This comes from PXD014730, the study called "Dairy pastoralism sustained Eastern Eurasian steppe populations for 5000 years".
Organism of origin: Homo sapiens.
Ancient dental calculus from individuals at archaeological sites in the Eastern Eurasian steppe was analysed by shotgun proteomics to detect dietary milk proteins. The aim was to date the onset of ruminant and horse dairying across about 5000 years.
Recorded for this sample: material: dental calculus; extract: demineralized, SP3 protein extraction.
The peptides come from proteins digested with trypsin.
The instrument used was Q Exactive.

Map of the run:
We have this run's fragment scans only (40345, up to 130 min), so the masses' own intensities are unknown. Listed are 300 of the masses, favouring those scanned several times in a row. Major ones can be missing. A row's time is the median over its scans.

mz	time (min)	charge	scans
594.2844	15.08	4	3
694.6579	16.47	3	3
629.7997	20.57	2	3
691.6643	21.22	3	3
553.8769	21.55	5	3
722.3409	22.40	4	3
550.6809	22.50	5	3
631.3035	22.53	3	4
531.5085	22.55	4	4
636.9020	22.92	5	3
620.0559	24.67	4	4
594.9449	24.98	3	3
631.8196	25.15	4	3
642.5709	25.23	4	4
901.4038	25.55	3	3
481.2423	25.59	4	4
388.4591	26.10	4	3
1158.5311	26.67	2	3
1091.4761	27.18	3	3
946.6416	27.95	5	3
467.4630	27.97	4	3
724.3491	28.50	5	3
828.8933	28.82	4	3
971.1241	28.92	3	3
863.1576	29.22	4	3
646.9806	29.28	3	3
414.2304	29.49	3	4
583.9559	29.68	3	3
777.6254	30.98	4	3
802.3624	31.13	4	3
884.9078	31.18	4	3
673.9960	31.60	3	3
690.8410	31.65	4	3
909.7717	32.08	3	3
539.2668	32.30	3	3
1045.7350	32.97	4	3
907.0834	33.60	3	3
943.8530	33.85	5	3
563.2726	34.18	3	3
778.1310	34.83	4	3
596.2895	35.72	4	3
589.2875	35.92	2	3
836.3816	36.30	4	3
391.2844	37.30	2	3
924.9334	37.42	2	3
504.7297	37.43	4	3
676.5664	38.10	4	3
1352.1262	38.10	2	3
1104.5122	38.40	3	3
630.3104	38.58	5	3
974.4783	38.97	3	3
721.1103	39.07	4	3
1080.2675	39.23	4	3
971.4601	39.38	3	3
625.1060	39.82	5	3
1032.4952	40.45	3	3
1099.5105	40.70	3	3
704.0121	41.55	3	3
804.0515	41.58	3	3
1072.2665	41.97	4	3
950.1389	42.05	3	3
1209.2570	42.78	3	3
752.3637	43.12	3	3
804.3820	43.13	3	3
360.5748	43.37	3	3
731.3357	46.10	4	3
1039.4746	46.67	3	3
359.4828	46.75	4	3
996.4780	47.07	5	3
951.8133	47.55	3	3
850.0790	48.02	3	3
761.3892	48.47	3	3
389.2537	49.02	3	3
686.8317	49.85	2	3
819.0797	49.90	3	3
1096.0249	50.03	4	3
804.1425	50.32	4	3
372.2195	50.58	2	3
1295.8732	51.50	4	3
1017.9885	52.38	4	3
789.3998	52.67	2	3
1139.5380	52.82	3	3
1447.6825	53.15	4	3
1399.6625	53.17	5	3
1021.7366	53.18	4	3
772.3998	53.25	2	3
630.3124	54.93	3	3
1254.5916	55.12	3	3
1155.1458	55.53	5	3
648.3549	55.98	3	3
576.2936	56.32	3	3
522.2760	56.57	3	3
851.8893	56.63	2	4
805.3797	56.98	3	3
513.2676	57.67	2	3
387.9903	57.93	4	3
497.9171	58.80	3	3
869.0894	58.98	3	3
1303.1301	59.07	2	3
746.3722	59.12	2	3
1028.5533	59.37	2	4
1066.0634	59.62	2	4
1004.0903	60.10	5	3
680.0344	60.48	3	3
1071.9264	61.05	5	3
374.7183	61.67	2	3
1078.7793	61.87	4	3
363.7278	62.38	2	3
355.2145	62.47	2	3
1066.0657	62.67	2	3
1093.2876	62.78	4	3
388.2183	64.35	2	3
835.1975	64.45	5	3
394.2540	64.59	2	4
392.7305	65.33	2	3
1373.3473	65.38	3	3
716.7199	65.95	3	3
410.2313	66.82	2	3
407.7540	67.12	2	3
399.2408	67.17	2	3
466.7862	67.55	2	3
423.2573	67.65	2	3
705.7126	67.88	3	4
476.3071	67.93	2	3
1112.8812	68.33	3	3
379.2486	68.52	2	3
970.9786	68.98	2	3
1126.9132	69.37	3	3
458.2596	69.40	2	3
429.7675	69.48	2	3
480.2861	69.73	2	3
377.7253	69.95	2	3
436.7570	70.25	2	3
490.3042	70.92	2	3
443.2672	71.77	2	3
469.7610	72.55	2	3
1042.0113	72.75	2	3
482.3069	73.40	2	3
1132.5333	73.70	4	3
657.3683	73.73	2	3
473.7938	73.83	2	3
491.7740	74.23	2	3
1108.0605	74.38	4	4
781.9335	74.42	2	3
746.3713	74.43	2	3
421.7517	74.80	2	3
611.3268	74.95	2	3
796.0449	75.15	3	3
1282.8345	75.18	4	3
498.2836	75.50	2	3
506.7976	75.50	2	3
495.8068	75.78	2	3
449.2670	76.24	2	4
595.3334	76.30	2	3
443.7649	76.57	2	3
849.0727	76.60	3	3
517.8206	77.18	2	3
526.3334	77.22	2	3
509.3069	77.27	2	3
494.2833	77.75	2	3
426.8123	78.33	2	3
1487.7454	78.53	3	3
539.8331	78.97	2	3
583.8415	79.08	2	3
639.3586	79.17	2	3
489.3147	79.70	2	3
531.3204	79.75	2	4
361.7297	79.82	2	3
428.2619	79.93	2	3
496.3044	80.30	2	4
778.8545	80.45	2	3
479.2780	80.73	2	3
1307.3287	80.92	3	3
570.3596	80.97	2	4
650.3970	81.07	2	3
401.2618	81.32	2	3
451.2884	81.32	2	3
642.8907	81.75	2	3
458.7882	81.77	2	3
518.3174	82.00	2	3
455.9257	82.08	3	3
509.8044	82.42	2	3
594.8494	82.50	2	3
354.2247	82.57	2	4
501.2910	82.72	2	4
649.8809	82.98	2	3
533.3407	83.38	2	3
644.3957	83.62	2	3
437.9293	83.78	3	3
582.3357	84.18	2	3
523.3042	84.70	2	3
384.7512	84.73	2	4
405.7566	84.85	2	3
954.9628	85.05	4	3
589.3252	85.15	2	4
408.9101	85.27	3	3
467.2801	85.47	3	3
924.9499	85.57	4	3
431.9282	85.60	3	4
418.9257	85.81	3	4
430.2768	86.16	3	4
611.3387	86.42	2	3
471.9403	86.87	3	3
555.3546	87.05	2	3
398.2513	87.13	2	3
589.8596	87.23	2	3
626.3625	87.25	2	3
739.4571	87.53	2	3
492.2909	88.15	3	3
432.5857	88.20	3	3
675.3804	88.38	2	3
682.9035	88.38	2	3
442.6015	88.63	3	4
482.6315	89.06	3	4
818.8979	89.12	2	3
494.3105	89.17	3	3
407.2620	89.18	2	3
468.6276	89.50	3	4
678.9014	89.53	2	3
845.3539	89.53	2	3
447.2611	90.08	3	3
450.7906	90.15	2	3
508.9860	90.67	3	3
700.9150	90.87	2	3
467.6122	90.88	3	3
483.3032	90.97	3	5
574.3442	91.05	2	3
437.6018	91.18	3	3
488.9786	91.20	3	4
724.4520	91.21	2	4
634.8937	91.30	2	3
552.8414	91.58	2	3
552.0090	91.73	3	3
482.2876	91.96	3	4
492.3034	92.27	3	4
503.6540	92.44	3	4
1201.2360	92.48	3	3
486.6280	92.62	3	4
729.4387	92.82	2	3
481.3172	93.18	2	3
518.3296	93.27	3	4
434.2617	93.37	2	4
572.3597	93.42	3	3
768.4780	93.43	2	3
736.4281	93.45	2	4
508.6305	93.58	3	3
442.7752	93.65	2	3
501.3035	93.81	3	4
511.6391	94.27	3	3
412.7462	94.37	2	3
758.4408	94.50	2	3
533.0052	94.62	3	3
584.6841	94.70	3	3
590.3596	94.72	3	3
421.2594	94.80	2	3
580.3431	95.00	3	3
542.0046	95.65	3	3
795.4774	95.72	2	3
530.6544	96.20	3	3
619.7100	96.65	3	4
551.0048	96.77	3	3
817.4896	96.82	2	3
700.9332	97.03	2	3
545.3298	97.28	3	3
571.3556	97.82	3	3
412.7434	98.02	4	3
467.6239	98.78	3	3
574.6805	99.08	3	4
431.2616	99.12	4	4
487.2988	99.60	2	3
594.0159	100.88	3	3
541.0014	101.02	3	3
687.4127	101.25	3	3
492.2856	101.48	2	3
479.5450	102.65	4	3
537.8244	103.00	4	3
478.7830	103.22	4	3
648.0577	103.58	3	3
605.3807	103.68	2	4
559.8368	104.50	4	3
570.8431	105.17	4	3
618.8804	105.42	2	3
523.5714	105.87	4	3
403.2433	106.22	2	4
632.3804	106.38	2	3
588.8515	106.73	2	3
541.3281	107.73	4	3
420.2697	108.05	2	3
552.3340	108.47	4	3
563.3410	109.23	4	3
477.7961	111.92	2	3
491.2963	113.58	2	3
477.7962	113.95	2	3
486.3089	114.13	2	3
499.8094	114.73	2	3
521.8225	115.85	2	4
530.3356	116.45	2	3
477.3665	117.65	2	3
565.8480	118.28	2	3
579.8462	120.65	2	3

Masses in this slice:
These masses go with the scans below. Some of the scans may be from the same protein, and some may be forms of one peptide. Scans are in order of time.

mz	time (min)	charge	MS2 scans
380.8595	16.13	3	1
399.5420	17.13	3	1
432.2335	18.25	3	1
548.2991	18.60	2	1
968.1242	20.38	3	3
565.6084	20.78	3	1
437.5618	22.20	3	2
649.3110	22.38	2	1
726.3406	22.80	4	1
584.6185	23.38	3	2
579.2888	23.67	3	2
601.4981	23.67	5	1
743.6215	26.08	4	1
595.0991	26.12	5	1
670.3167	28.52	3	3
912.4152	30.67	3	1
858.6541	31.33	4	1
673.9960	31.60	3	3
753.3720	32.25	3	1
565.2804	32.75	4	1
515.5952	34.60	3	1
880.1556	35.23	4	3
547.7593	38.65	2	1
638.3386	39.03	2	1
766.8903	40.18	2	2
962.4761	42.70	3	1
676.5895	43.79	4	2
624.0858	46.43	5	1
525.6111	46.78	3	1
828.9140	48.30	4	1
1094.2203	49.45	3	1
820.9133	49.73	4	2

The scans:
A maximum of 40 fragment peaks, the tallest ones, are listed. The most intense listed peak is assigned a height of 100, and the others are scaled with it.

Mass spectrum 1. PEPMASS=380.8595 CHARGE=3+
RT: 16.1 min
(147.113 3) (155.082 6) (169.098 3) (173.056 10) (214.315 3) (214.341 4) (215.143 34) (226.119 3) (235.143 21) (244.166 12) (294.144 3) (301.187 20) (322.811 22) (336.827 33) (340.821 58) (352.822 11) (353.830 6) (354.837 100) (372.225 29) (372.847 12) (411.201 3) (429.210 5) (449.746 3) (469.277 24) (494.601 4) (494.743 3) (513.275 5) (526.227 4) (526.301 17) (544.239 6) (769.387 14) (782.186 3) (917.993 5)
Annotated peaks: 147.113 = y1, 173.056 = b2, 226.119 = internal-AGP, 235.143 = y5 2+, 244.166 = y2, 301.187 = y3, 372.225 = y4, 411.201 = b5-H2O, 429.210 = b5, 469.277 = y5, 513.275 = y12 2+, 526.227 = b6-H2O, 526.301 = y6, 544.239 = b6, 769.387 = y9
Candidate sequences:
#1 DGAKGDAGPAGPK, probability 99%

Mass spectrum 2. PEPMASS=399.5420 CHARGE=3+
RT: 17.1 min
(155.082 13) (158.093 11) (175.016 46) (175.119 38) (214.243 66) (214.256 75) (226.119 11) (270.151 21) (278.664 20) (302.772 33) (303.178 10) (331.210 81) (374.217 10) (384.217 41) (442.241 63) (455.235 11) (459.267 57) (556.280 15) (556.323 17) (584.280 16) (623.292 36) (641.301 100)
Annotated peaks: 155.082 = b2, 158.093 = y1-NH3, 175.119 = y1, 226.119 = internal-PQ, 270.151 = y5-NH3 2+, 278.664 = y5 2+, 331.210 = y3, 442.241 = y4-NH3, 455.235 = b5, 459.267 = y4, 556.280 = a6, 556.323 = y5, 584.280 = b6, 623.292 = b7-H2O, 641.301 = b7
Candidate sequences:
#1 GPRGSEGPQGVR, probability 99%

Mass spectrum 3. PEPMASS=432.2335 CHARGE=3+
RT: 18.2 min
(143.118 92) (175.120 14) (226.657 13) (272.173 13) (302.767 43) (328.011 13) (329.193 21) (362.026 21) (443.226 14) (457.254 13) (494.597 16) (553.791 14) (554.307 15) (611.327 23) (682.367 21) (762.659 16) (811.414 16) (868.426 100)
Annotated peaks: 143.118 = a2, 175.120 = y1, 272.173 = y2, 329.193 = y3, 457.254 = y4, 553.791 = y12-H2O 2+, 554.307 = y5, 611.327 = y6, 682.367 = y7, 811.414 = y8, 868.426 = y9
Candidate sequences:
#1 AVGAKGEAGPQGPR, probability 99%

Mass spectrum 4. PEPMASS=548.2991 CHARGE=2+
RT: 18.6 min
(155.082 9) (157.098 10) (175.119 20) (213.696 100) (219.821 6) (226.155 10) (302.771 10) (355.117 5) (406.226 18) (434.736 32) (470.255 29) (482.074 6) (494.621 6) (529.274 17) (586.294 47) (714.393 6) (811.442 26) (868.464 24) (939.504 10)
Annotated peaks: 155.082 = internal-GP, 157.098 = b2, 175.119 = y1, 226.155 = internal-PK, 406.226 = y8 2+, 434.736 = y9 2+, 470.255 = y10 2+, 529.274 = y5, 586.294 = y6, 714.393 = y7, 811.442 = y8, 868.464 = y9, 939.504 = y10
Candidate sequences:
#1 GVAGPKGPAGER, probability 99%

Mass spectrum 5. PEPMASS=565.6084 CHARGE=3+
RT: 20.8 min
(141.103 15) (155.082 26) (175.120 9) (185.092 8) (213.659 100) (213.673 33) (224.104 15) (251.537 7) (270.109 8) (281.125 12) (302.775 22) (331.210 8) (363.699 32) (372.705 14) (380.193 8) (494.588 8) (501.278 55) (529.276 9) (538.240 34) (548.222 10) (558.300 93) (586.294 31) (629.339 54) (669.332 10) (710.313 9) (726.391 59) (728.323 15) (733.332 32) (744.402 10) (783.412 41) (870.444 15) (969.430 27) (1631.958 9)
Annotated peaks: 155.082 = b2, 175.120 = y1, 185.092 = internal-PS, 270.109 = b3, 363.699 = y8 2+, 380.193 = b4-H2O, 501.278 = y5, 558.300 = y6, 629.339 = y7, 710.313 = b8-H2O, 726.391 = y8, 728.323 = b8, 783.412 = y9, 870.444 = y10, 969.430 = b11
Candidate sequences:
#1 PGDKGESGPSGPAGPTGAR, probability 99%

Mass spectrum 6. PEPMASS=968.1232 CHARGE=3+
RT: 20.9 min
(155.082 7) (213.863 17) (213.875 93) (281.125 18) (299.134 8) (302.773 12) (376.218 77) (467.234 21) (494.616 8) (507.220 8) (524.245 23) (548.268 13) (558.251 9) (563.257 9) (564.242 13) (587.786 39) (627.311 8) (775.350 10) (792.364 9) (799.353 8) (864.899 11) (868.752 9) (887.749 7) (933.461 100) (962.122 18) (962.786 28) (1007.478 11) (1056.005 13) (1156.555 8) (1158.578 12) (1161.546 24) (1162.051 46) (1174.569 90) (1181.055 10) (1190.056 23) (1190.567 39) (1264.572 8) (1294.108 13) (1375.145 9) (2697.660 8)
Annotated peaks: none
Candidate sequences: unassigned

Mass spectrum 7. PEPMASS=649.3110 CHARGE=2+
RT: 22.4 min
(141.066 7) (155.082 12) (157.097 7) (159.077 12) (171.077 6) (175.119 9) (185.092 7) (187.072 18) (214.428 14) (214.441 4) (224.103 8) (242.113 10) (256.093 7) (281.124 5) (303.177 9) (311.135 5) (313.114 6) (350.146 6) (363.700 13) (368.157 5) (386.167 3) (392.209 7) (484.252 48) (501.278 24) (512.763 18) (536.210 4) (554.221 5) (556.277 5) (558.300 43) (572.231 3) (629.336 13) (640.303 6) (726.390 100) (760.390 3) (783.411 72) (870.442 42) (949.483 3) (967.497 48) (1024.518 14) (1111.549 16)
Relative to scan 5, this peptide measures about 397.20 Da lighter. Recurring here: that scan's y1, y5, y6, y7, y8, y8 2+, y9 and y10. Shifted by that mass: that scan's b11 to 572.231 (b7 here).
Annotated peaks: 155.082 = internal-GP, 157.097 = internal-PS-CO, 159.077 = a2, 175.119 = y1, 185.092 = internal-PS, 187.072 = b2, 224.103 = internal-SGP-H2O, 242.113 = internal-SGP, 256.093 = b3-H2O, 303.177 = y3, 313.114 = b4-H2O, 363.700 = y8 2+, 392.209 = y9 2+, 484.252 = y11 2+, 501.278 = y5, 512.763 = y12 2+, 554.221 = b7-H2O, 556.277 = y13 2+, 558.300 = y6, 572.231 = b7, 629.336 = y7, 640.303 = parent-H2O 2+, 726.390 = y8, 783.411 = y9, 870.442 = y10, 949.483 = y11-H2O, 967.497 = y11, 1024.518 = y12, 1111.549 = y13
Candidate sequences:
#1 GESGPSGPAGPTGAR, probability 99%

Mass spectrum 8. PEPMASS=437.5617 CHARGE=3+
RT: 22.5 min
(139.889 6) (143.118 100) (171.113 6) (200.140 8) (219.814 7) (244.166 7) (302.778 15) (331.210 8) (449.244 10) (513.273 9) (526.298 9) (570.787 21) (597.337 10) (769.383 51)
Relative to scan 1, this peptide measures about 170.11 Da heavier. The peaks in common include that scan's y2, y6, y9 and y12 2+.
Annotated peaks: 143.118 = a2, 171.113 = b2, 200.140 = internal-AK, 244.166 = y2, 449.244 = y10 2+, 513.273 = y12 2+, 526.298 = y6, 570.787 = y13 2+, 597.337 = y7, 769.383 = y9
Candidate sequences:
#1 GLDGAKGDAGPAGPK, probability 99%

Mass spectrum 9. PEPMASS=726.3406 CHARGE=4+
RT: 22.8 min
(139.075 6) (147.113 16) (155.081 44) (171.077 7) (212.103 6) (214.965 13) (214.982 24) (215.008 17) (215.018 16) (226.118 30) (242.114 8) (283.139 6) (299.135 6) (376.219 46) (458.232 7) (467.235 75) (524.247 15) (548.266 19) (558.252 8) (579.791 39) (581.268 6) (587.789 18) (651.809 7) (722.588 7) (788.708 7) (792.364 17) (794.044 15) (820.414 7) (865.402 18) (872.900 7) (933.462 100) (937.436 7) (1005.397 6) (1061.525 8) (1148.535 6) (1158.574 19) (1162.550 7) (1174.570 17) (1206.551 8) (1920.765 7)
Annotated peaks: 147.113 = y1, 155.081 = b2, 171.077 = internal-P[Oxidation]G, 212.103 = internal-GPG, 226.118 = internal-PQ, 242.114 = b3, 283.139 = internal-GPQ, 299.135 = b4, 376.219 = y4, 458.232 = y10-H2O 2+, 467.235 = y10 2+, 524.247 = b6, 548.266 = y6, 558.252 = internal-P[Oxidation]GSKGD, 581.268 = b7, 587.789 = y13 2+, 792.364 = b10, 820.414 = y9, 865.402 = y19-NH3 2+, 933.462 = y10, 1061.525 = y12, 1174.570 = y13
Candidate sequences:
#1 GPSGPQGPGGPP[Oxidation]GPKGNSGEP[Oxidation]GAP[Oxidation]GSKGDTGAK, probability 10%
#2 GPSGPQGPGGPP[Oxidation]GP[Oxidation]KGNSGEPGAP[Oxidation]GSKGDTGAK, probability 5%
#3 GPSGPQGPGGP[Oxidation]P[Oxidation]GPKGNSGEPGAP[Oxidation]GSKGDTGAK, probability 5%
#4 GPSGPQGP[Oxidation]GGPP[Oxidation]GPKGNSGEPGAP[Oxidation]GSKGDTGAK, probability 5%
The peaks do not settle the modification site.

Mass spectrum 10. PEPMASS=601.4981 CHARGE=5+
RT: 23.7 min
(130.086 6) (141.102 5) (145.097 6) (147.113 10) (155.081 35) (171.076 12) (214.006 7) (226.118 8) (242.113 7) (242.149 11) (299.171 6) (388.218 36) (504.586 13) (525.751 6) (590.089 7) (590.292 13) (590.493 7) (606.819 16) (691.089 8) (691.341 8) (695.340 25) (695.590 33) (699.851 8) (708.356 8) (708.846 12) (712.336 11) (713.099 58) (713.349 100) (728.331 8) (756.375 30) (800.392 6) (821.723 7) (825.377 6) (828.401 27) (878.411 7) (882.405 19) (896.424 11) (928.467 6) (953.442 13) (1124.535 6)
Annotated peaks: 130.086 = y1-NH3, 147.113 = y1, 155.081 = b2, 171.076 = internal-P[Oxidation]G, 226.118 = b3, 242.113 = internal-AGP[Oxidation], 242.149 = internal-P[Oxidation]K, 299.171 = internal-GP[Oxidation]K, 388.218 = y4, 504.586 = y16 3+, 525.751 = b12 2+, 590.089 = y32 5+, 590.292 = y32 5+ iso1, 590.493 = y32 5+ iso2, 606.819 = y13 2+, 691.341 = y15-NH3 2+, 699.851 = y15 2+, 712.336 = b8, 756.375 = y16 2+, 825.377 = b9, 828.401 = y18 2+, 882.405 = b10, 928.467 = y10
Candidate sequences:
#1 GPAGERGSP[Oxidation]GPAGP[Oxidation]KGSP[Oxidation]GEAGRP[Oxidation]GEAGLP[Oxidation]GAK, probability 25%
#2 GPAGERGSP[Oxidation]GP[Oxidation]AGPKGSP[Oxidation]GEAGRP[Oxidation]GEAGLP[Oxidation]GAK, probability 5%
The peaks do not settle the modification site.

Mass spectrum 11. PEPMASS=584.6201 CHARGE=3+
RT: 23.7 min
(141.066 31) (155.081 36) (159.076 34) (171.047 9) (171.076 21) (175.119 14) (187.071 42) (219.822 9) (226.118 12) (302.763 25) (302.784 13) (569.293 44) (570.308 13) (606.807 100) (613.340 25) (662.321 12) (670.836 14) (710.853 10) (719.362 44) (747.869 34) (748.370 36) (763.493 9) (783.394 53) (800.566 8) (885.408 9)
Annotated peaks: 155.081 = internal-GP, 159.076 = a2, 171.076 = internal-GP[Oxidation], 175.119 = y1, 187.071 = b2, 226.118 = internal-PQ, 569.293 = y11-H2O 2+, 606.807 = y12 2+, 613.340 = y6, 662.321 = y13-NH3 2+, 670.836 = y13 2+, 710.853 = y14-NH3 2+, 719.362 = y14 2+, 747.869 = y15 2+, 748.370 = y15 2+ iso1, 783.394 = y16 2+
Candidate sequences:
#1 GEAGPQGP[Oxidation]RGSEGPQGVR, probability 30%

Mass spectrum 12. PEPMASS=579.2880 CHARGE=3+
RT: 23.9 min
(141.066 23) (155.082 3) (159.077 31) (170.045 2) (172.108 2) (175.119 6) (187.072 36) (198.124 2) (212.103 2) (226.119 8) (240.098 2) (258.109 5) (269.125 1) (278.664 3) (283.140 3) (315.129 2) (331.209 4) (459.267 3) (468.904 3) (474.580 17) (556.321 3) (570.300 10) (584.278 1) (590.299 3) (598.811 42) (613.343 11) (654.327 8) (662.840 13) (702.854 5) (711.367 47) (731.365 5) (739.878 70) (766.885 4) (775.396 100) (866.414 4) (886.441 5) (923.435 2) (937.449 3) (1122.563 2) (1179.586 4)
Compared with scan 2, this peptide measures about 539.24 Da heavier. Recurring here: that scan's y1, y3, y4, y5 and y5 2+.
Annotated peaks: 155.082 = internal-GP, 159.077 = a2, 175.119 = y1, 187.072 = b2, 198.124 = internal-PQ-CO, 226.119 = internal-PQ, 240.098 = b3-H2O, 258.109 = b3, 278.664 = y5 2+, 283.140 = internal-GPQ, 315.129 = b4, 331.209 = y3, 459.267 = y4, 556.321 = y5, 570.300 = y11 2+, 584.278 = internal-PRGSEG, 590.299 = y12-NH3 2+, 598.811 = y12 2+, 613.343 = y6, 654.327 = y13-NH3 2+, 662.840 = y13 2+, 702.854 = y14-NH3 2+, 711.367 = y14 2+, 731.365 = y15-NH3 2+, 739.878 = y15 2+, 766.885 = y16-NH3 2+, 775.396 = y16 2+, 886.441 = y9, 1122.563 = y11-NH3, 1179.586 = y12-NH3
Candidate sequences:
#1 GEAGPQGPRGSEGPQGVR, probability 99%

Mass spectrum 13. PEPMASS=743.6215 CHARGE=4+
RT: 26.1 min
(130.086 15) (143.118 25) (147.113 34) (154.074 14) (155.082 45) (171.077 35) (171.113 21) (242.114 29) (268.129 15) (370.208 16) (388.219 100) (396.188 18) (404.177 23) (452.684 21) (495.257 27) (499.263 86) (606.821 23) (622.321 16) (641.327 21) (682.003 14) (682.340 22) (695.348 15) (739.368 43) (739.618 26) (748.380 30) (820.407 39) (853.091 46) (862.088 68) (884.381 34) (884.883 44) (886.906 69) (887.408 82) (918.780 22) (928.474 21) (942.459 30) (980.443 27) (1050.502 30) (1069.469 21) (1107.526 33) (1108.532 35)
Annotated peaks: 130.086 = y1-NH3, 143.118 = internal-GL-CO, 147.113 = y1, 155.082 = b2, 171.077 = internal-P[Oxidation]G, 171.113 = internal-GL, 242.114 = internal-GSP, 268.129 = internal-P[Oxidation]GP, 370.208 = y4-H2O, 388.219 = y4, 396.188 = internal-P[Oxidation]GPAG, 606.821 = y13 2+, 622.321 = y20 3+, 641.327 = y21 3+, 682.003 = b23 3+, 682.340 = b23 3+ iso1, 695.348 = b16 2+, 739.368 = parent-NH3 4+, 739.618 = parent-NH3 4+ iso1, 748.380 = y16 2+, 820.407 = y18 2+, 862.088 = b29 3+, 918.780 = b31 3+, 928.474 = y10, 942.459 = b32 3+, 1050.502 = b12, 1107.526 = b13, 1108.532 = b13 iso1
Candidate sequences:
#1 GPAGERGSP[Oxidation]GPAGPKGSPGEAGRP[Oxidation]GEAGLP[Oxidation]GAK, probability 25%

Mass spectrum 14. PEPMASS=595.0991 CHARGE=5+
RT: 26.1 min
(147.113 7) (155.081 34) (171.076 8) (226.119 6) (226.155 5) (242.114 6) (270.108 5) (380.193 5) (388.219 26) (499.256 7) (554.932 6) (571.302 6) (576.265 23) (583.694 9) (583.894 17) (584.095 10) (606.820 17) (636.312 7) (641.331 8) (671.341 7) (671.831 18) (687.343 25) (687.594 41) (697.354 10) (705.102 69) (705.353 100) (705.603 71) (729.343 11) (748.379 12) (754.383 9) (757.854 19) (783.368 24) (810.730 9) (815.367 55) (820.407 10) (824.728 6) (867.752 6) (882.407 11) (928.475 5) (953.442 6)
Annotated peaks: 147.113 = y1, 155.081 = b2, 226.119 = b3, 242.114 = internal-GSP, 388.219 = y4, 499.256 = y16 3+, 571.302 = y12 2+, 583.694 = y32 5+, 583.894 = y32 5+ iso1, 584.095 = y32 5+ iso2, 606.820 = y13 2+, 641.331 = y21 3+, 671.341 = y14 2+, 697.354 = y23 3+, 748.379 = y16 2+, 820.407 = y18 2+, 882.407 = b10, 928.475 = y10
Candidate sequences:
#1 GPAGERGSP[Oxidation]GPAGPKGSPGEAGRP[Oxidation]GEAGLP[Oxidation]GAK, probability 35%

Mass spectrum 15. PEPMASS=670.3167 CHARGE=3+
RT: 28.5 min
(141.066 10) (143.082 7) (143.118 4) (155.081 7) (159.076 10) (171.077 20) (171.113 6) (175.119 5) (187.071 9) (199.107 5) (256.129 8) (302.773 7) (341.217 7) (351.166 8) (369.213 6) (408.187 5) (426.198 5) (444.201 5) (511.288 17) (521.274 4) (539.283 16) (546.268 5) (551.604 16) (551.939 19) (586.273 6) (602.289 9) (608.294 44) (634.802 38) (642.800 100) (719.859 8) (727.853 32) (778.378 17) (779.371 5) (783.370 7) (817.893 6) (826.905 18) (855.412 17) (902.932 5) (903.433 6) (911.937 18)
Annotated peaks: 143.082 = internal-P[Oxidation]G-CO, 143.118 = internal-GL-CO, 155.081 = internal-GP, 159.076 = a2, 171.077 = internal-P[Oxidation]G, 171.113 = internal-GL, 175.119 = y1, 187.071 = b2, 199.107 = internal-PT, 256.129 = internal-GPT, 369.213 = internal-PTGL, 426.198 = internal-P[Oxidation]GPTG, 539.283 = internal-P[Oxidation]GPTGL, 546.268 = y6, 586.273 = y12 2+, 608.294 = y19 3+, 642.800 = y13 2+, 727.853 = y15 2+, 778.378 = y16 2+, 817.893 = y17-H2O 2+, 826.905 = y17 2+, 855.412 = y18 2+, 902.932 = y19-H2O 2+, 903.433 = y19-NH3 2+, 911.937 = y19 2+
Candidate sequences:
#1 GEP[Oxidation]GPTGLP[Oxidation]GP[Oxidation]P[Oxidation]GERGGP[Oxidation]GSR, probability 40%

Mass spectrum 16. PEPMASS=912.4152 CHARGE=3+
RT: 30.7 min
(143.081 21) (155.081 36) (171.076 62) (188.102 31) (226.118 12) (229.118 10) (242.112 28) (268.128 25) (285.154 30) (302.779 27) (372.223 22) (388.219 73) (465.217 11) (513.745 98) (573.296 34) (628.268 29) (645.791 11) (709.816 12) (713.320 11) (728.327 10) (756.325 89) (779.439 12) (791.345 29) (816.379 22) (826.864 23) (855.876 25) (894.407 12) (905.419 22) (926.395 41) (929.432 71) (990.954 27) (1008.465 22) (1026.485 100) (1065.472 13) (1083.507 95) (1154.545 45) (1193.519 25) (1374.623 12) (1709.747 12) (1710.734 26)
Annotated peaks: 143.081 = internal-P[Oxidation]G-CO, 155.081 = internal-GP, 171.076 = internal-P[Oxidation]G, 226.118 = internal-AGP, 242.112 = b3, 268.128 = internal-P[Oxidation]GP, 388.219 = y4, 465.217 = y10 2+, 513.745 = y11 2+, 573.296 = y6, 628.268 = internal-P[Oxidation]GDRGE, 728.327 = a8, 756.325 = b8, 791.345 = b17 2+, 816.379 = y9, 826.864 = b18 2+, 905.419 = y20 2+, 926.395 = b10, 929.432 = y10, 1008.465 = y11-H2O, 1026.485 = y11, 1083.507 = y12, 1154.545 = y13, 1193.519 = b13, 1709.747 = b19
Candidate sequences:
#1 GAP[Oxidation]GDRGEP[Oxidation]GPP[Oxidation]GP[Oxidation]AGFAGPP[Oxidation]GADGQP[Oxidation]GAK, probability 35%

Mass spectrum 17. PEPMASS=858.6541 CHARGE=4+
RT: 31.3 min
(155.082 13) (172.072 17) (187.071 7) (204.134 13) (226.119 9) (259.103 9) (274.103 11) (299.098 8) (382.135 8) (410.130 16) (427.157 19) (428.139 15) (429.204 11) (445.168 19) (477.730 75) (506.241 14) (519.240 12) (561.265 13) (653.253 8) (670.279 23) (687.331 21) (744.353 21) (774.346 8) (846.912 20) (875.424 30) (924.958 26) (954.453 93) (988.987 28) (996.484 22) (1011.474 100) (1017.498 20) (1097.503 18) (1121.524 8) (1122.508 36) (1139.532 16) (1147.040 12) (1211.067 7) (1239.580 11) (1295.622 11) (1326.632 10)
Annotated peaks: 155.082 = internal-PG, 172.072 = b2, 187.071 = internal-GE, 204.134 = y2, 226.119 = internal-PGA, 259.103 = b3, 274.103 = internal-SGE, 299.098 = b4-NH3, 427.157 = b5-H2O, 428.139 = b5-NH3, 429.204 = y9 2+, 445.168 = b5, 477.730 = y10 2+, 506.241 = y11 2+, 519.240 = y5, 561.265 = y12-H2O 2+, 653.253 = b8-NH3, 670.279 = b8, 687.331 = y7, 744.353 = y8, 954.453 = y10, 996.484 = y33 3+, 1011.474 = y11, 1097.503 = b25 2+, 1121.524 = y12-H2O, 1122.508 = y12-NH3, 1139.532 = y12, 1147.040 = b26 2+, 1211.067 = b27 2+, 1239.580 = b28 2+, 1295.622 = y14
Candidate sequences:
#1 GNSGEPGAP[Oxidation]GSKGDTGAKGEP[Oxidation]GPVGVQGPP[Oxidation]GPAGEEGK, probability 20%
#2 GNSGEPGAPGSKGDTGAKGEP[Oxidation]GP[Oxidation]VGVQGPP[Oxidation]GPAGEEGK, probability 5%
The peaks do not settle the modification site.

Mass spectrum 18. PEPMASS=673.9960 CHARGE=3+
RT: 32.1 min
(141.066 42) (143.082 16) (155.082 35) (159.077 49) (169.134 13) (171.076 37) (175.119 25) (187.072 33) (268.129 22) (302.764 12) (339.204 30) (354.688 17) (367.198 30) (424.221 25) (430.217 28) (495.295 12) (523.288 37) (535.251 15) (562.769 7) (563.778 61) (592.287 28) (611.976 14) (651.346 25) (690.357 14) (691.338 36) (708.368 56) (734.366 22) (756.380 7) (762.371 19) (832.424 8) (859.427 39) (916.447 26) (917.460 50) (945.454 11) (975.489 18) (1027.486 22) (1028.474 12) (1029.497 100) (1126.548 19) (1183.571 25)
Annotated peaks: 143.082 = internal-P[Oxidation]G-CO, 155.082 = internal-GP, 159.077 = a2, 171.076 = internal-P[Oxidation]G, 175.119 = y1, 187.072 = b2, 268.129 = internal-P[Oxidation]GP, 367.198 = internal-P[Oxidation]GPV, 424.221 = internal-P[Oxidation]GPVG, 430.217 = y8 2+, 523.288 = internal-P[Oxidation]GPVGV, 535.251 = b6-H2O, 563.778 = y11 2+, 592.287 = y12 2+, 611.976 = y19 3+, 691.338 = b8-H2O, 734.366 = y15 2+, 832.424 = y17 2+, 859.427 = y8, 916.447 = y9, 917.460 = y19 2+, 1029.497 = y10, 1126.548 = y11, 1183.571 = y12
Candidate sequences:
#1 GEP[Oxidation]GPVGVQGPP[Oxidation]GP[Oxidation]AGEEGKR, probability 40%

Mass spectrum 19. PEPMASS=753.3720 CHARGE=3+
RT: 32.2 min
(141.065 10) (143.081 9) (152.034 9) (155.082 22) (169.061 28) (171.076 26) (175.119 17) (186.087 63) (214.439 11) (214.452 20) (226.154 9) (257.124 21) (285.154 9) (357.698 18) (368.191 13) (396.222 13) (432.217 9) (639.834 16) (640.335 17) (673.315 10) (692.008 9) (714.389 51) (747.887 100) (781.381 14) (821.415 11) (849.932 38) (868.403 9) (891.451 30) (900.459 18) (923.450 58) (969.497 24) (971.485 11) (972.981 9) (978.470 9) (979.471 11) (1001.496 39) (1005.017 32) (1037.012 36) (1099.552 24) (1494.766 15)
Annotated peaks: 143.081 = internal-AA, 155.082 = internal-GP, 169.061 = b2-NH3, 171.076 = internal-P[Oxidation]G, 175.119 = y1, 186.087 = b2, 226.154 = internal-PK, 257.124 = b3, 357.698 = y7 2+, 396.222 = internal-P[Oxidation]GPK, 432.217 = y4, 714.389 = y7, 747.887 = y16 2+, 821.415 = y17 2+, 849.932 = y18 2+, 891.451 = y19-CH4SO 2+, 900.459 = y9, 923.450 = y19 2+, 969.497 = y21-CH4SO 2+, 971.485 = y10, 972.981 = y20 2+, 1001.496 = y21 2+, 1005.017 = y22-CH4SO 2+, 1037.012 = y22 2+, 1099.552 = y12, 1494.766 = y16
Candidate sequences:
#1 GQAGVM[Oxidation]GFP[Oxidation]GPKGAAGEPGKAGER, probability 70%

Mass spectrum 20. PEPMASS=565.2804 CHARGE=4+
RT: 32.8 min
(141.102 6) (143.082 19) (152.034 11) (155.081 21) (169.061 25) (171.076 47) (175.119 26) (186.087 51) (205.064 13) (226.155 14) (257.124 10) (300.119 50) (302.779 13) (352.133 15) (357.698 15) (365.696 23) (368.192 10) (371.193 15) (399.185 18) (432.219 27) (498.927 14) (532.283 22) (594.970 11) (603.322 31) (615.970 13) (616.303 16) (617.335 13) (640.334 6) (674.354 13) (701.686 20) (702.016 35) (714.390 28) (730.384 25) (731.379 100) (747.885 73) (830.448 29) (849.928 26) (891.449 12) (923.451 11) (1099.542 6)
Annotated peaks: 169.061 = b2-NH3, 175.119 = y1, 186.087 = b2, 257.124 = b3, 352.133 = internal-M[Oxidation]GF, 357.698 = y7 2+, 432.219 = y4, 498.927 = y16 3+, 615.970 = y19 3+, 616.303 = y19 3+ iso1, 617.335 = y6, 714.390 = y7, 747.885 = y16 2+, 849.928 = y18 2+, 891.449 = y19-CH4SO 2+, 923.451 = y19 2+, 1099.542 = y12
Candidate sequences:
#1 GQAGVM[Oxidation]GFP[Oxidation]GPKGAAGEPGKAGER, probability 30%

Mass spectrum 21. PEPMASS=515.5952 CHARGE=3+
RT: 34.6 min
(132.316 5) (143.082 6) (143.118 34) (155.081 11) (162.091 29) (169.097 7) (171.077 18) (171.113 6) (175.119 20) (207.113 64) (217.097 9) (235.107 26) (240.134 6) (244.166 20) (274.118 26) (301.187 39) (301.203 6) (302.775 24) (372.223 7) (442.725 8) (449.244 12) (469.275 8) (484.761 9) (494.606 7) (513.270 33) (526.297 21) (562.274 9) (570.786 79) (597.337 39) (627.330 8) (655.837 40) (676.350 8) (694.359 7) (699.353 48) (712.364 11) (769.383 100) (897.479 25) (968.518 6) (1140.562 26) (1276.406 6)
Against scan 8, the neutral mass is about 234.10 Da heavier. Recurring here: that scan's y2, y6, y7, y9, y10 2+, y12 2+ and y13 2+.
Annotated peaks: 143.118 = internal-GL-CO, 155.081 = internal-GP, 169.097 = internal-PA, 171.113 = internal-GL, 207.113 = a2, 217.097 = b2-H2O, 235.107 = b2, 244.166 = y2, 274.118 = b3-H2O, 301.187 = y3, 372.223 = y4, 449.244 = y10 2+, 469.275 = y5, 484.761 = y11 2+, 513.270 = y12 2+, 526.297 = y6, 562.274 = y13-NH3 2+, 570.786 = y13 2+, 597.337 = y7, 627.330 = y14 2+, 655.837 = y15 2+, 694.359 = y8-H2O, 699.353 = y16 2+, 712.364 = y8, 769.383 = y9, 897.479 = y10, 968.518 = y11, 1140.562 = y13
Candidate sequences:
#1 FSGLDGAKGDAGPAGPK, probability 99%

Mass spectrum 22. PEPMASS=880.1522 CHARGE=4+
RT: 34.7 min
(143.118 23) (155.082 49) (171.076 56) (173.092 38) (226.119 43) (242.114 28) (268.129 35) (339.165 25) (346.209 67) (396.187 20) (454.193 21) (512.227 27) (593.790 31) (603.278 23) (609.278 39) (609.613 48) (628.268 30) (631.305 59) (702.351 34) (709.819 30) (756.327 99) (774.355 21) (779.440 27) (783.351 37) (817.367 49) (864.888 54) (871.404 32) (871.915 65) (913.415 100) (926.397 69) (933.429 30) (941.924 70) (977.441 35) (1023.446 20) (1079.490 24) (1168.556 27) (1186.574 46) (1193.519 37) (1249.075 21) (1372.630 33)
Annotated peaks: 155.082 = internal-GP, 171.076 = internal-P[Oxidation]G, 226.119 = internal-GPA, 242.114 = b3, 268.129 = internal-P[Oxidation]GP, 339.165 = internal-P[Oxidation]GPA, 346.209 = y4, 396.187 = internal-P[Oxidation]GPAG, 454.193 = internal-PP[Oxidation]GAD, 512.227 = b11 2+, 593.790 = y13 2+, 609.278 = b7-H2O, 628.268 = internal-P[Oxidation]GDRGE, 631.305 = y7, 709.819 = b16 2+, 756.327 = b8, 774.355 = b17-H2O 2+, 783.351 = b17 2+, 817.367 = y9, 926.397 = b10, 1023.446 = b11, 1168.556 = y13-H2O, 1186.574 = y13, 1193.519 = b13, 1372.630 = y31-H2O 2+
Candidate sequences:
#1 GAP[Oxidation]GDRGEP[Oxidation]GPP[Oxidation]GPAGFAGPP[Oxidation]GADGQP[Oxidation]GAKGEP[Oxidation]GDAGAK, probability 35%

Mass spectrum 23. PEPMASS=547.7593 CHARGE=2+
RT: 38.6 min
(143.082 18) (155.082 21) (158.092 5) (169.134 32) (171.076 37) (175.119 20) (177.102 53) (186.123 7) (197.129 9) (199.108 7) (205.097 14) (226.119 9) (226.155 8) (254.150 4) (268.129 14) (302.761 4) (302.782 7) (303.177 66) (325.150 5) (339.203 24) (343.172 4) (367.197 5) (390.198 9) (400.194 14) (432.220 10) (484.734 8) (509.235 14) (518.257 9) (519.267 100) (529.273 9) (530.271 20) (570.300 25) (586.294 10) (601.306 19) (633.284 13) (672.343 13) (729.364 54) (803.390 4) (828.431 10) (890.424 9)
Annotated peaks: 177.102 = a2, 205.097 = b2, 390.198 = y4, 518.257 = y6, 633.284 = y7, 803.390 = y9
Candidate sequences:
#1 GFSGLDGAKGDA, probability 95%

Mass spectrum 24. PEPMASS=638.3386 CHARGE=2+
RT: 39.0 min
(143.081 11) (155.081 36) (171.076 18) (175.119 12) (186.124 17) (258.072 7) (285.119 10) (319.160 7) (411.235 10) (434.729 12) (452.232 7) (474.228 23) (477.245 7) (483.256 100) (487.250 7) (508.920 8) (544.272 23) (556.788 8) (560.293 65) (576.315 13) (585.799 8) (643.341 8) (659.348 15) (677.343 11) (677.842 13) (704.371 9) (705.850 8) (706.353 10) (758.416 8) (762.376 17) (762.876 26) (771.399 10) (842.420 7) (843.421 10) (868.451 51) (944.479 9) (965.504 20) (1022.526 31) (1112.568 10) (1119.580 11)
Annotated peaks: 155.081 = internal-PG, 186.124 = internal-GK, 319.160 = y3, 434.729 = y10 2+, 477.245 = internal-PGPPGA, 483.256 = y11 2+, 487.250 = y5, 544.272 = y6, 560.293 = y13 2+, 643.341 = y7, 771.399 = y9, 868.451 = y10, 965.504 = y11, 1022.526 = y12, 1119.580 = y13
Candidate sequences:
#1 GVPGPPGAVGPAGKD, probability 99%

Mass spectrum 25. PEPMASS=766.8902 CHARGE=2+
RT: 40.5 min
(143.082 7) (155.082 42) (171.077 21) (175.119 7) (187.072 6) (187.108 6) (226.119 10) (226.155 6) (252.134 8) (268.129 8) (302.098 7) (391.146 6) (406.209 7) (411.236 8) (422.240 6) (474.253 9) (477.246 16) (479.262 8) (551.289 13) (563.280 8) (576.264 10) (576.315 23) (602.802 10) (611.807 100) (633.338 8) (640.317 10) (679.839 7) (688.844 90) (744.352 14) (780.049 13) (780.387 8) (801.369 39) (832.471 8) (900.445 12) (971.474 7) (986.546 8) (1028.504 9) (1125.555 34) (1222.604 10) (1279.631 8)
Relative to scan 24, the neutral mass is about 257.10 Da heavier. Shifted by that mass: scan 24's y3 to 576.264 (y6 here), y5 to 744.352 (y8 here), y6 to 801.369 (y9 here), y7 to 900.445 (y10 here), y9 to 1028.504 (y12 here).
Annotated peaks: 155.082 = internal-PG, 187.072 = internal-GE, 226.119 = internal-PGA, 226.155 = a3, 252.134 = internal-PGP, 302.098 = internal-DGE, 391.146 = y4, 406.209 = internal-PGPPG, 422.240 = internal-PPGAV, 477.246 = internal-PGPPGA, 479.262 = internal-PPGAVG, 563.280 = y13 2+, 576.264 = y6, 602.802 = y14-H2O 2+, 611.807 = y14 2+, 633.338 = b8, 640.317 = y15 2+, 679.839 = y16-H2O 2+, 688.844 = y16 2+, 744.352 = y8, 801.369 = y9, 900.445 = y10, 971.474 = y11, 1028.504 = y12, 1125.555 = y13, 1222.604 = y14, 1279.631 = y15
Candidate sequences:
#1 GVPGPPGAVGPAGKDGEA, probability 99%

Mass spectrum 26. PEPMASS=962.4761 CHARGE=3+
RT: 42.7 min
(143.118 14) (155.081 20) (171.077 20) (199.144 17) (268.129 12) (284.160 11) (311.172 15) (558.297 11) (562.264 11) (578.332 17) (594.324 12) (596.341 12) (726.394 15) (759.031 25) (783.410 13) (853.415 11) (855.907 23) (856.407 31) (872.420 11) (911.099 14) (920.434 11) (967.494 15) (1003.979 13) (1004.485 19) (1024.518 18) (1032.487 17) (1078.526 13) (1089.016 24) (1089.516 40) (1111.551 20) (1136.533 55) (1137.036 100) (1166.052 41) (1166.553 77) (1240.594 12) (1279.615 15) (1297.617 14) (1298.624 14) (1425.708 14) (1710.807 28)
Annotated peaks: 143.118 = a2, 155.081 = internal-GP, 171.077 = internal-GP[Oxidation], 268.129 = internal-GPP[Oxidation], 284.160 = internal-GP[Oxidation]I, 311.172 = b4-H2O, 558.297 = y6, 594.324 = b7-H2O, 726.394 = y8, 783.410 = y9, 853.415 = y10-NH3, 855.907 = y19 2+, 856.407 = y19 2+ iso1, 967.494 = y11, 1003.979 = y23 2+, 1004.485 = y23 2+ iso1, 1024.518 = y12, 1032.487 = y24 2+, 1089.016 = y25 2+, 1089.516 = y25 2+ iso1, 1111.551 = y13, 1166.052 = y27 2+, 1166.553 = y27 2+ iso1, 1240.594 = y14, 1297.617 = y15, 1298.624 = y30-H2O 2+, 1425.708 = y16, 1710.807 = y19
Candidate sequences:
#1 GLTGP[Oxidation]IGPP[Oxidation]GPAGAP[Oxidation]GDKGESGPSGPAGPTGAR, probability 25%
#2 GLTGPIGP[Oxidation]P[Oxidation]GPAGAP[Oxidation]GDKGESGPSGPAGPTGAR, probability 10%
The peaks do not settle the modification site.

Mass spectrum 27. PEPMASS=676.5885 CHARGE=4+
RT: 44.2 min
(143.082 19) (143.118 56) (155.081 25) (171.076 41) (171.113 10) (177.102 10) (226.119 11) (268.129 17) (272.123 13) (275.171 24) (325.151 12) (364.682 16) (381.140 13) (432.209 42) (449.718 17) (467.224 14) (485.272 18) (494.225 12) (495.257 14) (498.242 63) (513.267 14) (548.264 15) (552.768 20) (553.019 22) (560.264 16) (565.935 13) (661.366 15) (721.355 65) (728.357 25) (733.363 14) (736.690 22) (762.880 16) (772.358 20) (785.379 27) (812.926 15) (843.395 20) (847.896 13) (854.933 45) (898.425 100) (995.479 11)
Annotated peaks: 143.082 = internal-P[Oxidation]G-CO, 143.118 = internal-GL-CO, 155.081 = internal-GP, 171.076 = internal-P[Oxidation]G, 171.113 = internal-GL, 226.119 = internal-GPA, 268.129 = internal-GPP[Oxidation], 272.123 = y6-NH3 2+, 325.151 = internal-GPP[Oxidation]G, 364.682 = y8 2+, 432.209 = y4, 449.718 = y10 2+, 467.224 = internal-P[Oxidation]GPAGA, 498.242 = y11 2+, 548.264 = b12-H2O 2+, 560.264 = y6, 721.355 = b16 2+, 728.357 = y8, 785.379 = y9, 854.933 = b19 2+, 898.425 = y10, 995.479 = y11
Candidate sequences:
#1 GADGSP[Oxidation]GKDGVRGLTGPIGPP[Oxidation]GPAGAP[Oxidation]GDK, probability 30%

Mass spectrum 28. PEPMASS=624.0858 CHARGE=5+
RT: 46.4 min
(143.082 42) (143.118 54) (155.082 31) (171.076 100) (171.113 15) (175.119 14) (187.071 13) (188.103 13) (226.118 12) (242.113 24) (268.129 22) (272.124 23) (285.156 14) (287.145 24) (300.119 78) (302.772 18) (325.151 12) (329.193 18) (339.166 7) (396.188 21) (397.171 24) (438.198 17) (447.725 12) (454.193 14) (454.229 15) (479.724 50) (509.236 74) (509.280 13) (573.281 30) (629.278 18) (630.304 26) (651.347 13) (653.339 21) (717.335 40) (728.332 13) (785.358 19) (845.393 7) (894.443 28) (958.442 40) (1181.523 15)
Annotated peaks: 143.118 = a2, 171.113 = b2, 175.119 = y1, 242.113 = internal-P[Oxidation]GA, 268.129 = internal-P[Oxidation]GP, 287.145 = y5 2+, 300.119 = internal-GEP[Oxidation], 329.193 = y3, 339.166 = internal-AP[Oxidation]GP, 396.188 = internal-P[Oxidation]GPQ, 397.171 = internal-P[Oxidation]GP[Oxidation]P[Oxidation], 447.725 = y10-CH4SO 2+, 454.193 = internal-P[Oxidation]GP[Oxidation]P[Oxidation]G, 454.229 = b5, 479.724 = y10 2+, 509.236 = internal-P[Oxidation]GAP[Oxidation]GP, 509.280 = y5-CH4SO, 573.281 = y5, 629.278 = y13 2+, 630.304 = y6, 653.339 = y7-CH4SO, 717.335 = y7, 845.393 = y9, 894.443 = y10-CH4SO, 958.442 = y10
Candidate sequences:
#1 GLP[Oxidation]GP[Oxidation]P[Oxidation]GAP[Oxidation]GPQGFQGPPGEP[Oxidation]GEP[Oxidation]GASGPM[Oxidation]GPR, probability 10%
#2 GLP[Oxidation]GP[Oxidation]P[Oxidation]GAPGPQGFQGPP[Oxidation]GEP[Oxidation]GEP[Oxidation]GASGPM[Oxidation]GPR, probability 10%
#3 GLP[Oxidation]GPP[Oxidation]GAPGPQGFQGP[Oxidation]P[Oxidation]GEP[Oxidation]GEP[Oxidation]GASGPM[Oxidation]GPR, probability 5%
The peaks do not settle the modification site.

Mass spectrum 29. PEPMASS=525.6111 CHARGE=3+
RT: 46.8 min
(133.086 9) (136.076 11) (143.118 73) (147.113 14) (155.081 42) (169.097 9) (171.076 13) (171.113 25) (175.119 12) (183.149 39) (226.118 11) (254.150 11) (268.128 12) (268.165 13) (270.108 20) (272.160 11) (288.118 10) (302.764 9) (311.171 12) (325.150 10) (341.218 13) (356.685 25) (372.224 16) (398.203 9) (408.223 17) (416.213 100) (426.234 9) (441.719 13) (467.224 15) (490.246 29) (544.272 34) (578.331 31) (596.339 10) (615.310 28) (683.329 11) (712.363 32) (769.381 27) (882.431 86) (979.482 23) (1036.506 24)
Annotated peaks: 143.118 = a2, 147.113 = y1, 155.081 = internal-GP, 169.097 = internal-PA, 171.076 = internal-P[Oxidation]G, 171.113 = b2, 226.118 = internal-GPA, 254.150 = b3-H2O, 268.128 = internal-GPP[Oxidation], 268.165 = internal-GPI, 270.108 = internal-PGD, 272.160 = b3, 311.171 = b4-H2O, 325.150 = internal-GPP[Oxidation]G, 356.685 = y8 2+, 398.203 = y4-H2O, 408.223 = b5-H2O, 416.213 = y4, 426.234 = b5, 441.719 = y10 2+, 467.224 = internal-P[Oxidation]GPAGA, 490.246 = y11 2+, 544.272 = y6, 578.331 = b7-H2O, 596.339 = b7, 615.310 = y7, 712.363 = y8, 769.381 = y9, 882.431 = y10, 979.482 = y11, 1036.506 = y12
Candidate sequences:
#1 GLTGPIGPP[Oxidation]GPAGAPGDK, probability 90%

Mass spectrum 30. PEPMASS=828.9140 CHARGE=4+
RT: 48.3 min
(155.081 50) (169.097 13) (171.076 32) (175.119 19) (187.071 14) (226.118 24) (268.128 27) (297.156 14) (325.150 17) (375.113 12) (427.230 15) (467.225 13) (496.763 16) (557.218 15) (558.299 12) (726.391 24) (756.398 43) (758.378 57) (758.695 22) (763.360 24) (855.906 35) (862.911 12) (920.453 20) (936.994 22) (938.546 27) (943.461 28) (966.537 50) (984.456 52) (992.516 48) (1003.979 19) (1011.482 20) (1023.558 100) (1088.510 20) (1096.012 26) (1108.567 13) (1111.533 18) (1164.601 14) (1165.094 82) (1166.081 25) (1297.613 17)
Annotated peaks: 175.119 = y1, 226.118 = internal-GPA, 268.128 = internal-P[Oxidation]GP, 297.156 = internal-PAGA, 427.230 = b9 2+, 467.225 = internal-P[Oxidation]GPAGA, 558.299 = y6, 726.391 = y8, 756.398 = b8, 855.906 = y19 2+, 938.546 = a10, 943.461 = y32 3+, 966.537 = b10, 1003.979 = y23 2+, 1023.558 = b11, 1297.613 = y15
Candidate sequences:
#1 DGVRGLTGPIGP[Oxidation]P[Oxidation]GPAGAP[Oxidation]GDKGESGPSGPAGPTGAR, probability 30%
#2 DGVRGLTGPIGPP[Oxidation]GP[Oxidation]AGAP[Oxidation]GDKGESGPSGPAGPTGAR, probability 5%
The peaks do not settle the modification site.

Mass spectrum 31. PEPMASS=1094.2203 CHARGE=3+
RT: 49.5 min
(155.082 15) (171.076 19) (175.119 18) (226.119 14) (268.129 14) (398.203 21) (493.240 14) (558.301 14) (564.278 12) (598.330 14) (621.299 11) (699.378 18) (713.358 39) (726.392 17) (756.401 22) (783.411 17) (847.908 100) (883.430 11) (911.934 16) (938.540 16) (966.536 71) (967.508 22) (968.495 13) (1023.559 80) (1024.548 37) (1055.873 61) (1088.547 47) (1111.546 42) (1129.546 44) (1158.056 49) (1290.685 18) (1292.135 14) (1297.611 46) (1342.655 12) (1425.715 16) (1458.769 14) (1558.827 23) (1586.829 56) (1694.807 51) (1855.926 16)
Annotated peaks: 155.082 = internal-GP, 171.076 = internal-P[Oxidation]G, 175.119 = y1, 226.119 = internal-GPA, 268.129 = internal-GPP[Oxidation], 398.203 = internal-PGDK, 493.240 = internal-PP[Oxidation]GPAG, 558.301 = y6, 598.330 = b6, 699.378 = b7, 713.358 = y16 2+, 726.392 = y8, 756.401 = b8, 783.411 = y9, 847.908 = y19 2+, 883.430 = y20 2+, 911.934 = y21 2+, 938.540 = a10, 966.536 = b10, 1023.559 = b11, 1055.873 = y36 3+, 1088.547 = parent-NH3 3+, 1111.546 = y13, 1129.546 = y26 2+, 1158.056 = y27 2+, 1290.685 = b14, 1297.611 = y15, 1425.715 = y16, 1458.769 = b16, 1558.827 = a18, 1586.829 = b18, 1694.807 = y19, 1855.926 = b21
Candidate sequences:
#1 DGVRGLTGPIGPP[Oxidation]GPAGAPGDKGESGPSGPAGPTGAR, probability 35%

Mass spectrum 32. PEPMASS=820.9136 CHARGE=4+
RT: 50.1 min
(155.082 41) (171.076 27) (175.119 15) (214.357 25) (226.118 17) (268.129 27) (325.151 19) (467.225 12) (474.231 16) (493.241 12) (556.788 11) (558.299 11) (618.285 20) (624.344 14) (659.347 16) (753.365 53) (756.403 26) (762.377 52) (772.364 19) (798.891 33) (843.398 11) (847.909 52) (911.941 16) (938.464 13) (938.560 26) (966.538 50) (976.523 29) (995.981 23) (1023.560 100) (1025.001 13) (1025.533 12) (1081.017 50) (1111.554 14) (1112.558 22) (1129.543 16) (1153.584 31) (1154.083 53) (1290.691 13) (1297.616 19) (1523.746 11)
Annotated peaks: 155.082 = internal-GP, 171.076 = internal-P[Oxidation]G, 175.119 = y1, 226.118 = internal-GPA, 268.129 = internal-GPP[Oxidation], 325.151 = internal-GPP[Oxidation]G, 467.225 = internal-P[Oxidation]GPAGA, 493.241 = internal-PP[Oxidation]GPAG, 558.299 = y6, 753.365 = y26 3+, 756.403 = b8, 847.909 = y19 2+, 911.941 = y21 2+, 966.538 = b10, 995.981 = y23 2+, 1023.560 = b11, 1081.017 = y25 2+, 1111.554 = y13, 1129.543 = y26 2+, 1290.691 = b14, 1297.616 = y15
Candidate sequences:
#1 DGVRGLTGPIGPP[Oxidation]GPAGAPGDKGESGPSGPAGPTGAR, probability 40%

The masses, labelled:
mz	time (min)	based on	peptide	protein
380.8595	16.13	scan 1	DGAKGDAGPAGPK	COL1A1
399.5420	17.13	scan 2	GPRGSEGPQGVR	COL1A1
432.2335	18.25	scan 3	AVGAKGEAGPQGPR	COL1A1
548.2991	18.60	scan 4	GVAGPKGPAGER	COL1A1
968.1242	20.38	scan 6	unlabelled	-
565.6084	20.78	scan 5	PGDKGESGPSGPAGPTGAR	COL1A1
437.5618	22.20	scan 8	GLDGAKGDAGPAGPK	COL1A1
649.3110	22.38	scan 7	GESGPSGPAGPTGAR	COL1A1
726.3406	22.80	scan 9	GPSGPQGPGGPP[Oxidation]GPKGNSGEP[Oxidation]GAP[Oxidation]GSKGDTGAK (only a guess)	COL1A1, if the peptide is right
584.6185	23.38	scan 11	GEAGPQGP[Oxidation]RGSEGPQGVR (only a guess)	COL1A1, if the peptide is right
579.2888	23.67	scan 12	GEAGPQGPRGSEGPQGVR	COL1A1
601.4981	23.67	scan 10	GPAGERGSP[Oxidation]GPAGP[Oxidation]KGSP[Oxidation]GEAGRP[Oxidation]GEAGLP[Oxidation]GAK (only a guess)	COL1A1, if the peptide is right
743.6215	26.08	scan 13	GPAGERGSP[Oxidation]GPAGPKGSPGEAGRP[Oxidation]GEAGLP[Oxidation]GAK (only a guess)	COL1A1, if the peptide is right
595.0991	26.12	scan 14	GPAGERGSP[Oxidation]GPAGPKGSPGEAGRP[Oxidation]GEAGLP[Oxidation]GAK (only a guess)	COL1A1, if the peptide is right
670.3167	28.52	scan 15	GEP[Oxidation]GPTGLP[Oxidation]GP[Oxidation]P[Oxidation]GERGGP[Oxidation]GSR (only a guess)	COL1A1, if the peptide is right
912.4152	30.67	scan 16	GAP[Oxidation]GDRGEP[Oxidation]GPP[Oxidation]GP[Oxidation]AGFAGPP[Oxidation]GADGQP[Oxidation]GAK (only a guess)	COL1A1, if the peptide is right
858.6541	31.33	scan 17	GNSGEPGAP[Oxidation]GSKGDTGAKGEP[Oxidation]GPVGVQGPP[Oxidation]GPAGEEGK (only a guess)	COL1A1, if the peptide is right
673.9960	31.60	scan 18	GEP[Oxidation]GPVGVQGPP[Oxidation]GP[Oxidation]AGEEGKR (only a guess)	COL1A1, if the peptide is right
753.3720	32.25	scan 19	GQAGVM[Oxidation]GFP[Oxidation]GPKGAAGEPGKAGER (uncertain)	COL1A1, if the peptide is right
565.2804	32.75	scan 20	GQAGVM[Oxidation]GFP[Oxidation]GPKGAAGEPGKAGER (only a guess)	COL1A1, if the peptide is right
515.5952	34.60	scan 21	FSGLDGAKGDAGPAGPK	COL1A1
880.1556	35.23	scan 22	GAP[Oxidation]GDRGEP[Oxidation]GPP[Oxidation]GPAGFAGPP[Oxidation]GADGQP[Oxidation]GAKGEP[Oxidation]GDAGAK (only a guess)	COL1A1, if the peptide is right
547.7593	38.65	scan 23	GFSGLDGAKGDA	COL1A1
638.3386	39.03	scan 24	GVPGPPGAVGPAGKD	COL1A1
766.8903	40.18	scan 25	GVPGPPGAVGPAGKDGEA	COL1A1
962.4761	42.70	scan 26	GLTGP[Oxidation]IGPP[Oxidation]GPAGAP[Oxidation]GDKGESGPSGPAGPTGAR (only a guess)	COL1A1, if the peptide is right
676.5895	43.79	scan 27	GADGSP[Oxidation]GKDGVRGLTGPIGPP[Oxidation]GPAGAP[Oxidation]GDK (only a guess)	COL1A1, if the peptide is right
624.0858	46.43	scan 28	GLP[Oxidation]GP[Oxidation]P[Oxidation]GAP[Oxidation]GPQGFQGPPGEP[Oxidation]GEP[Oxidation]GASGPM[Oxidation]GPR (only a guess)	COL1A1, if the peptide is right
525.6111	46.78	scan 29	GLTGPIGPP[Oxidation]GPAGAPGDK	COL1A1
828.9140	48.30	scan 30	DGVRGLTGPIGP[Oxidation]P[Oxidation]GPAGAP[Oxidation]GDKGESGPSGPAGPTGAR (only a guess)	COL1A1, if the peptide is right
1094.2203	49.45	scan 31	DGVRGLTGPIGPP[Oxidation]GPAGAPGDKGESGPSGPAGPTGAR (only a guess)	COL1A1, if the peptide is right
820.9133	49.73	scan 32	DGVRGLTGPIGPP[Oxidation]GPAGAPGDKGESGPSGPAGPTGAR (only a guess)	COL1A1, if the peptide is right

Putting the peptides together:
- Scans 1, 2, 3, 4, 5, 7, 8, 12, 21, 23, 24, 25 and 29: 13 peptides of Collagen alpha-1(I) chain (COL1A1, P02452). These scans cover residues 269-286, 348-370, 500-511, 599-616 and 764-796 of its 1464 residues. Scans 9, 10, 11, 13, 14, 15, 16, 17, 18, 19, 20, 22, 26, 27, 28, 30, 31 and 32 may belong here too.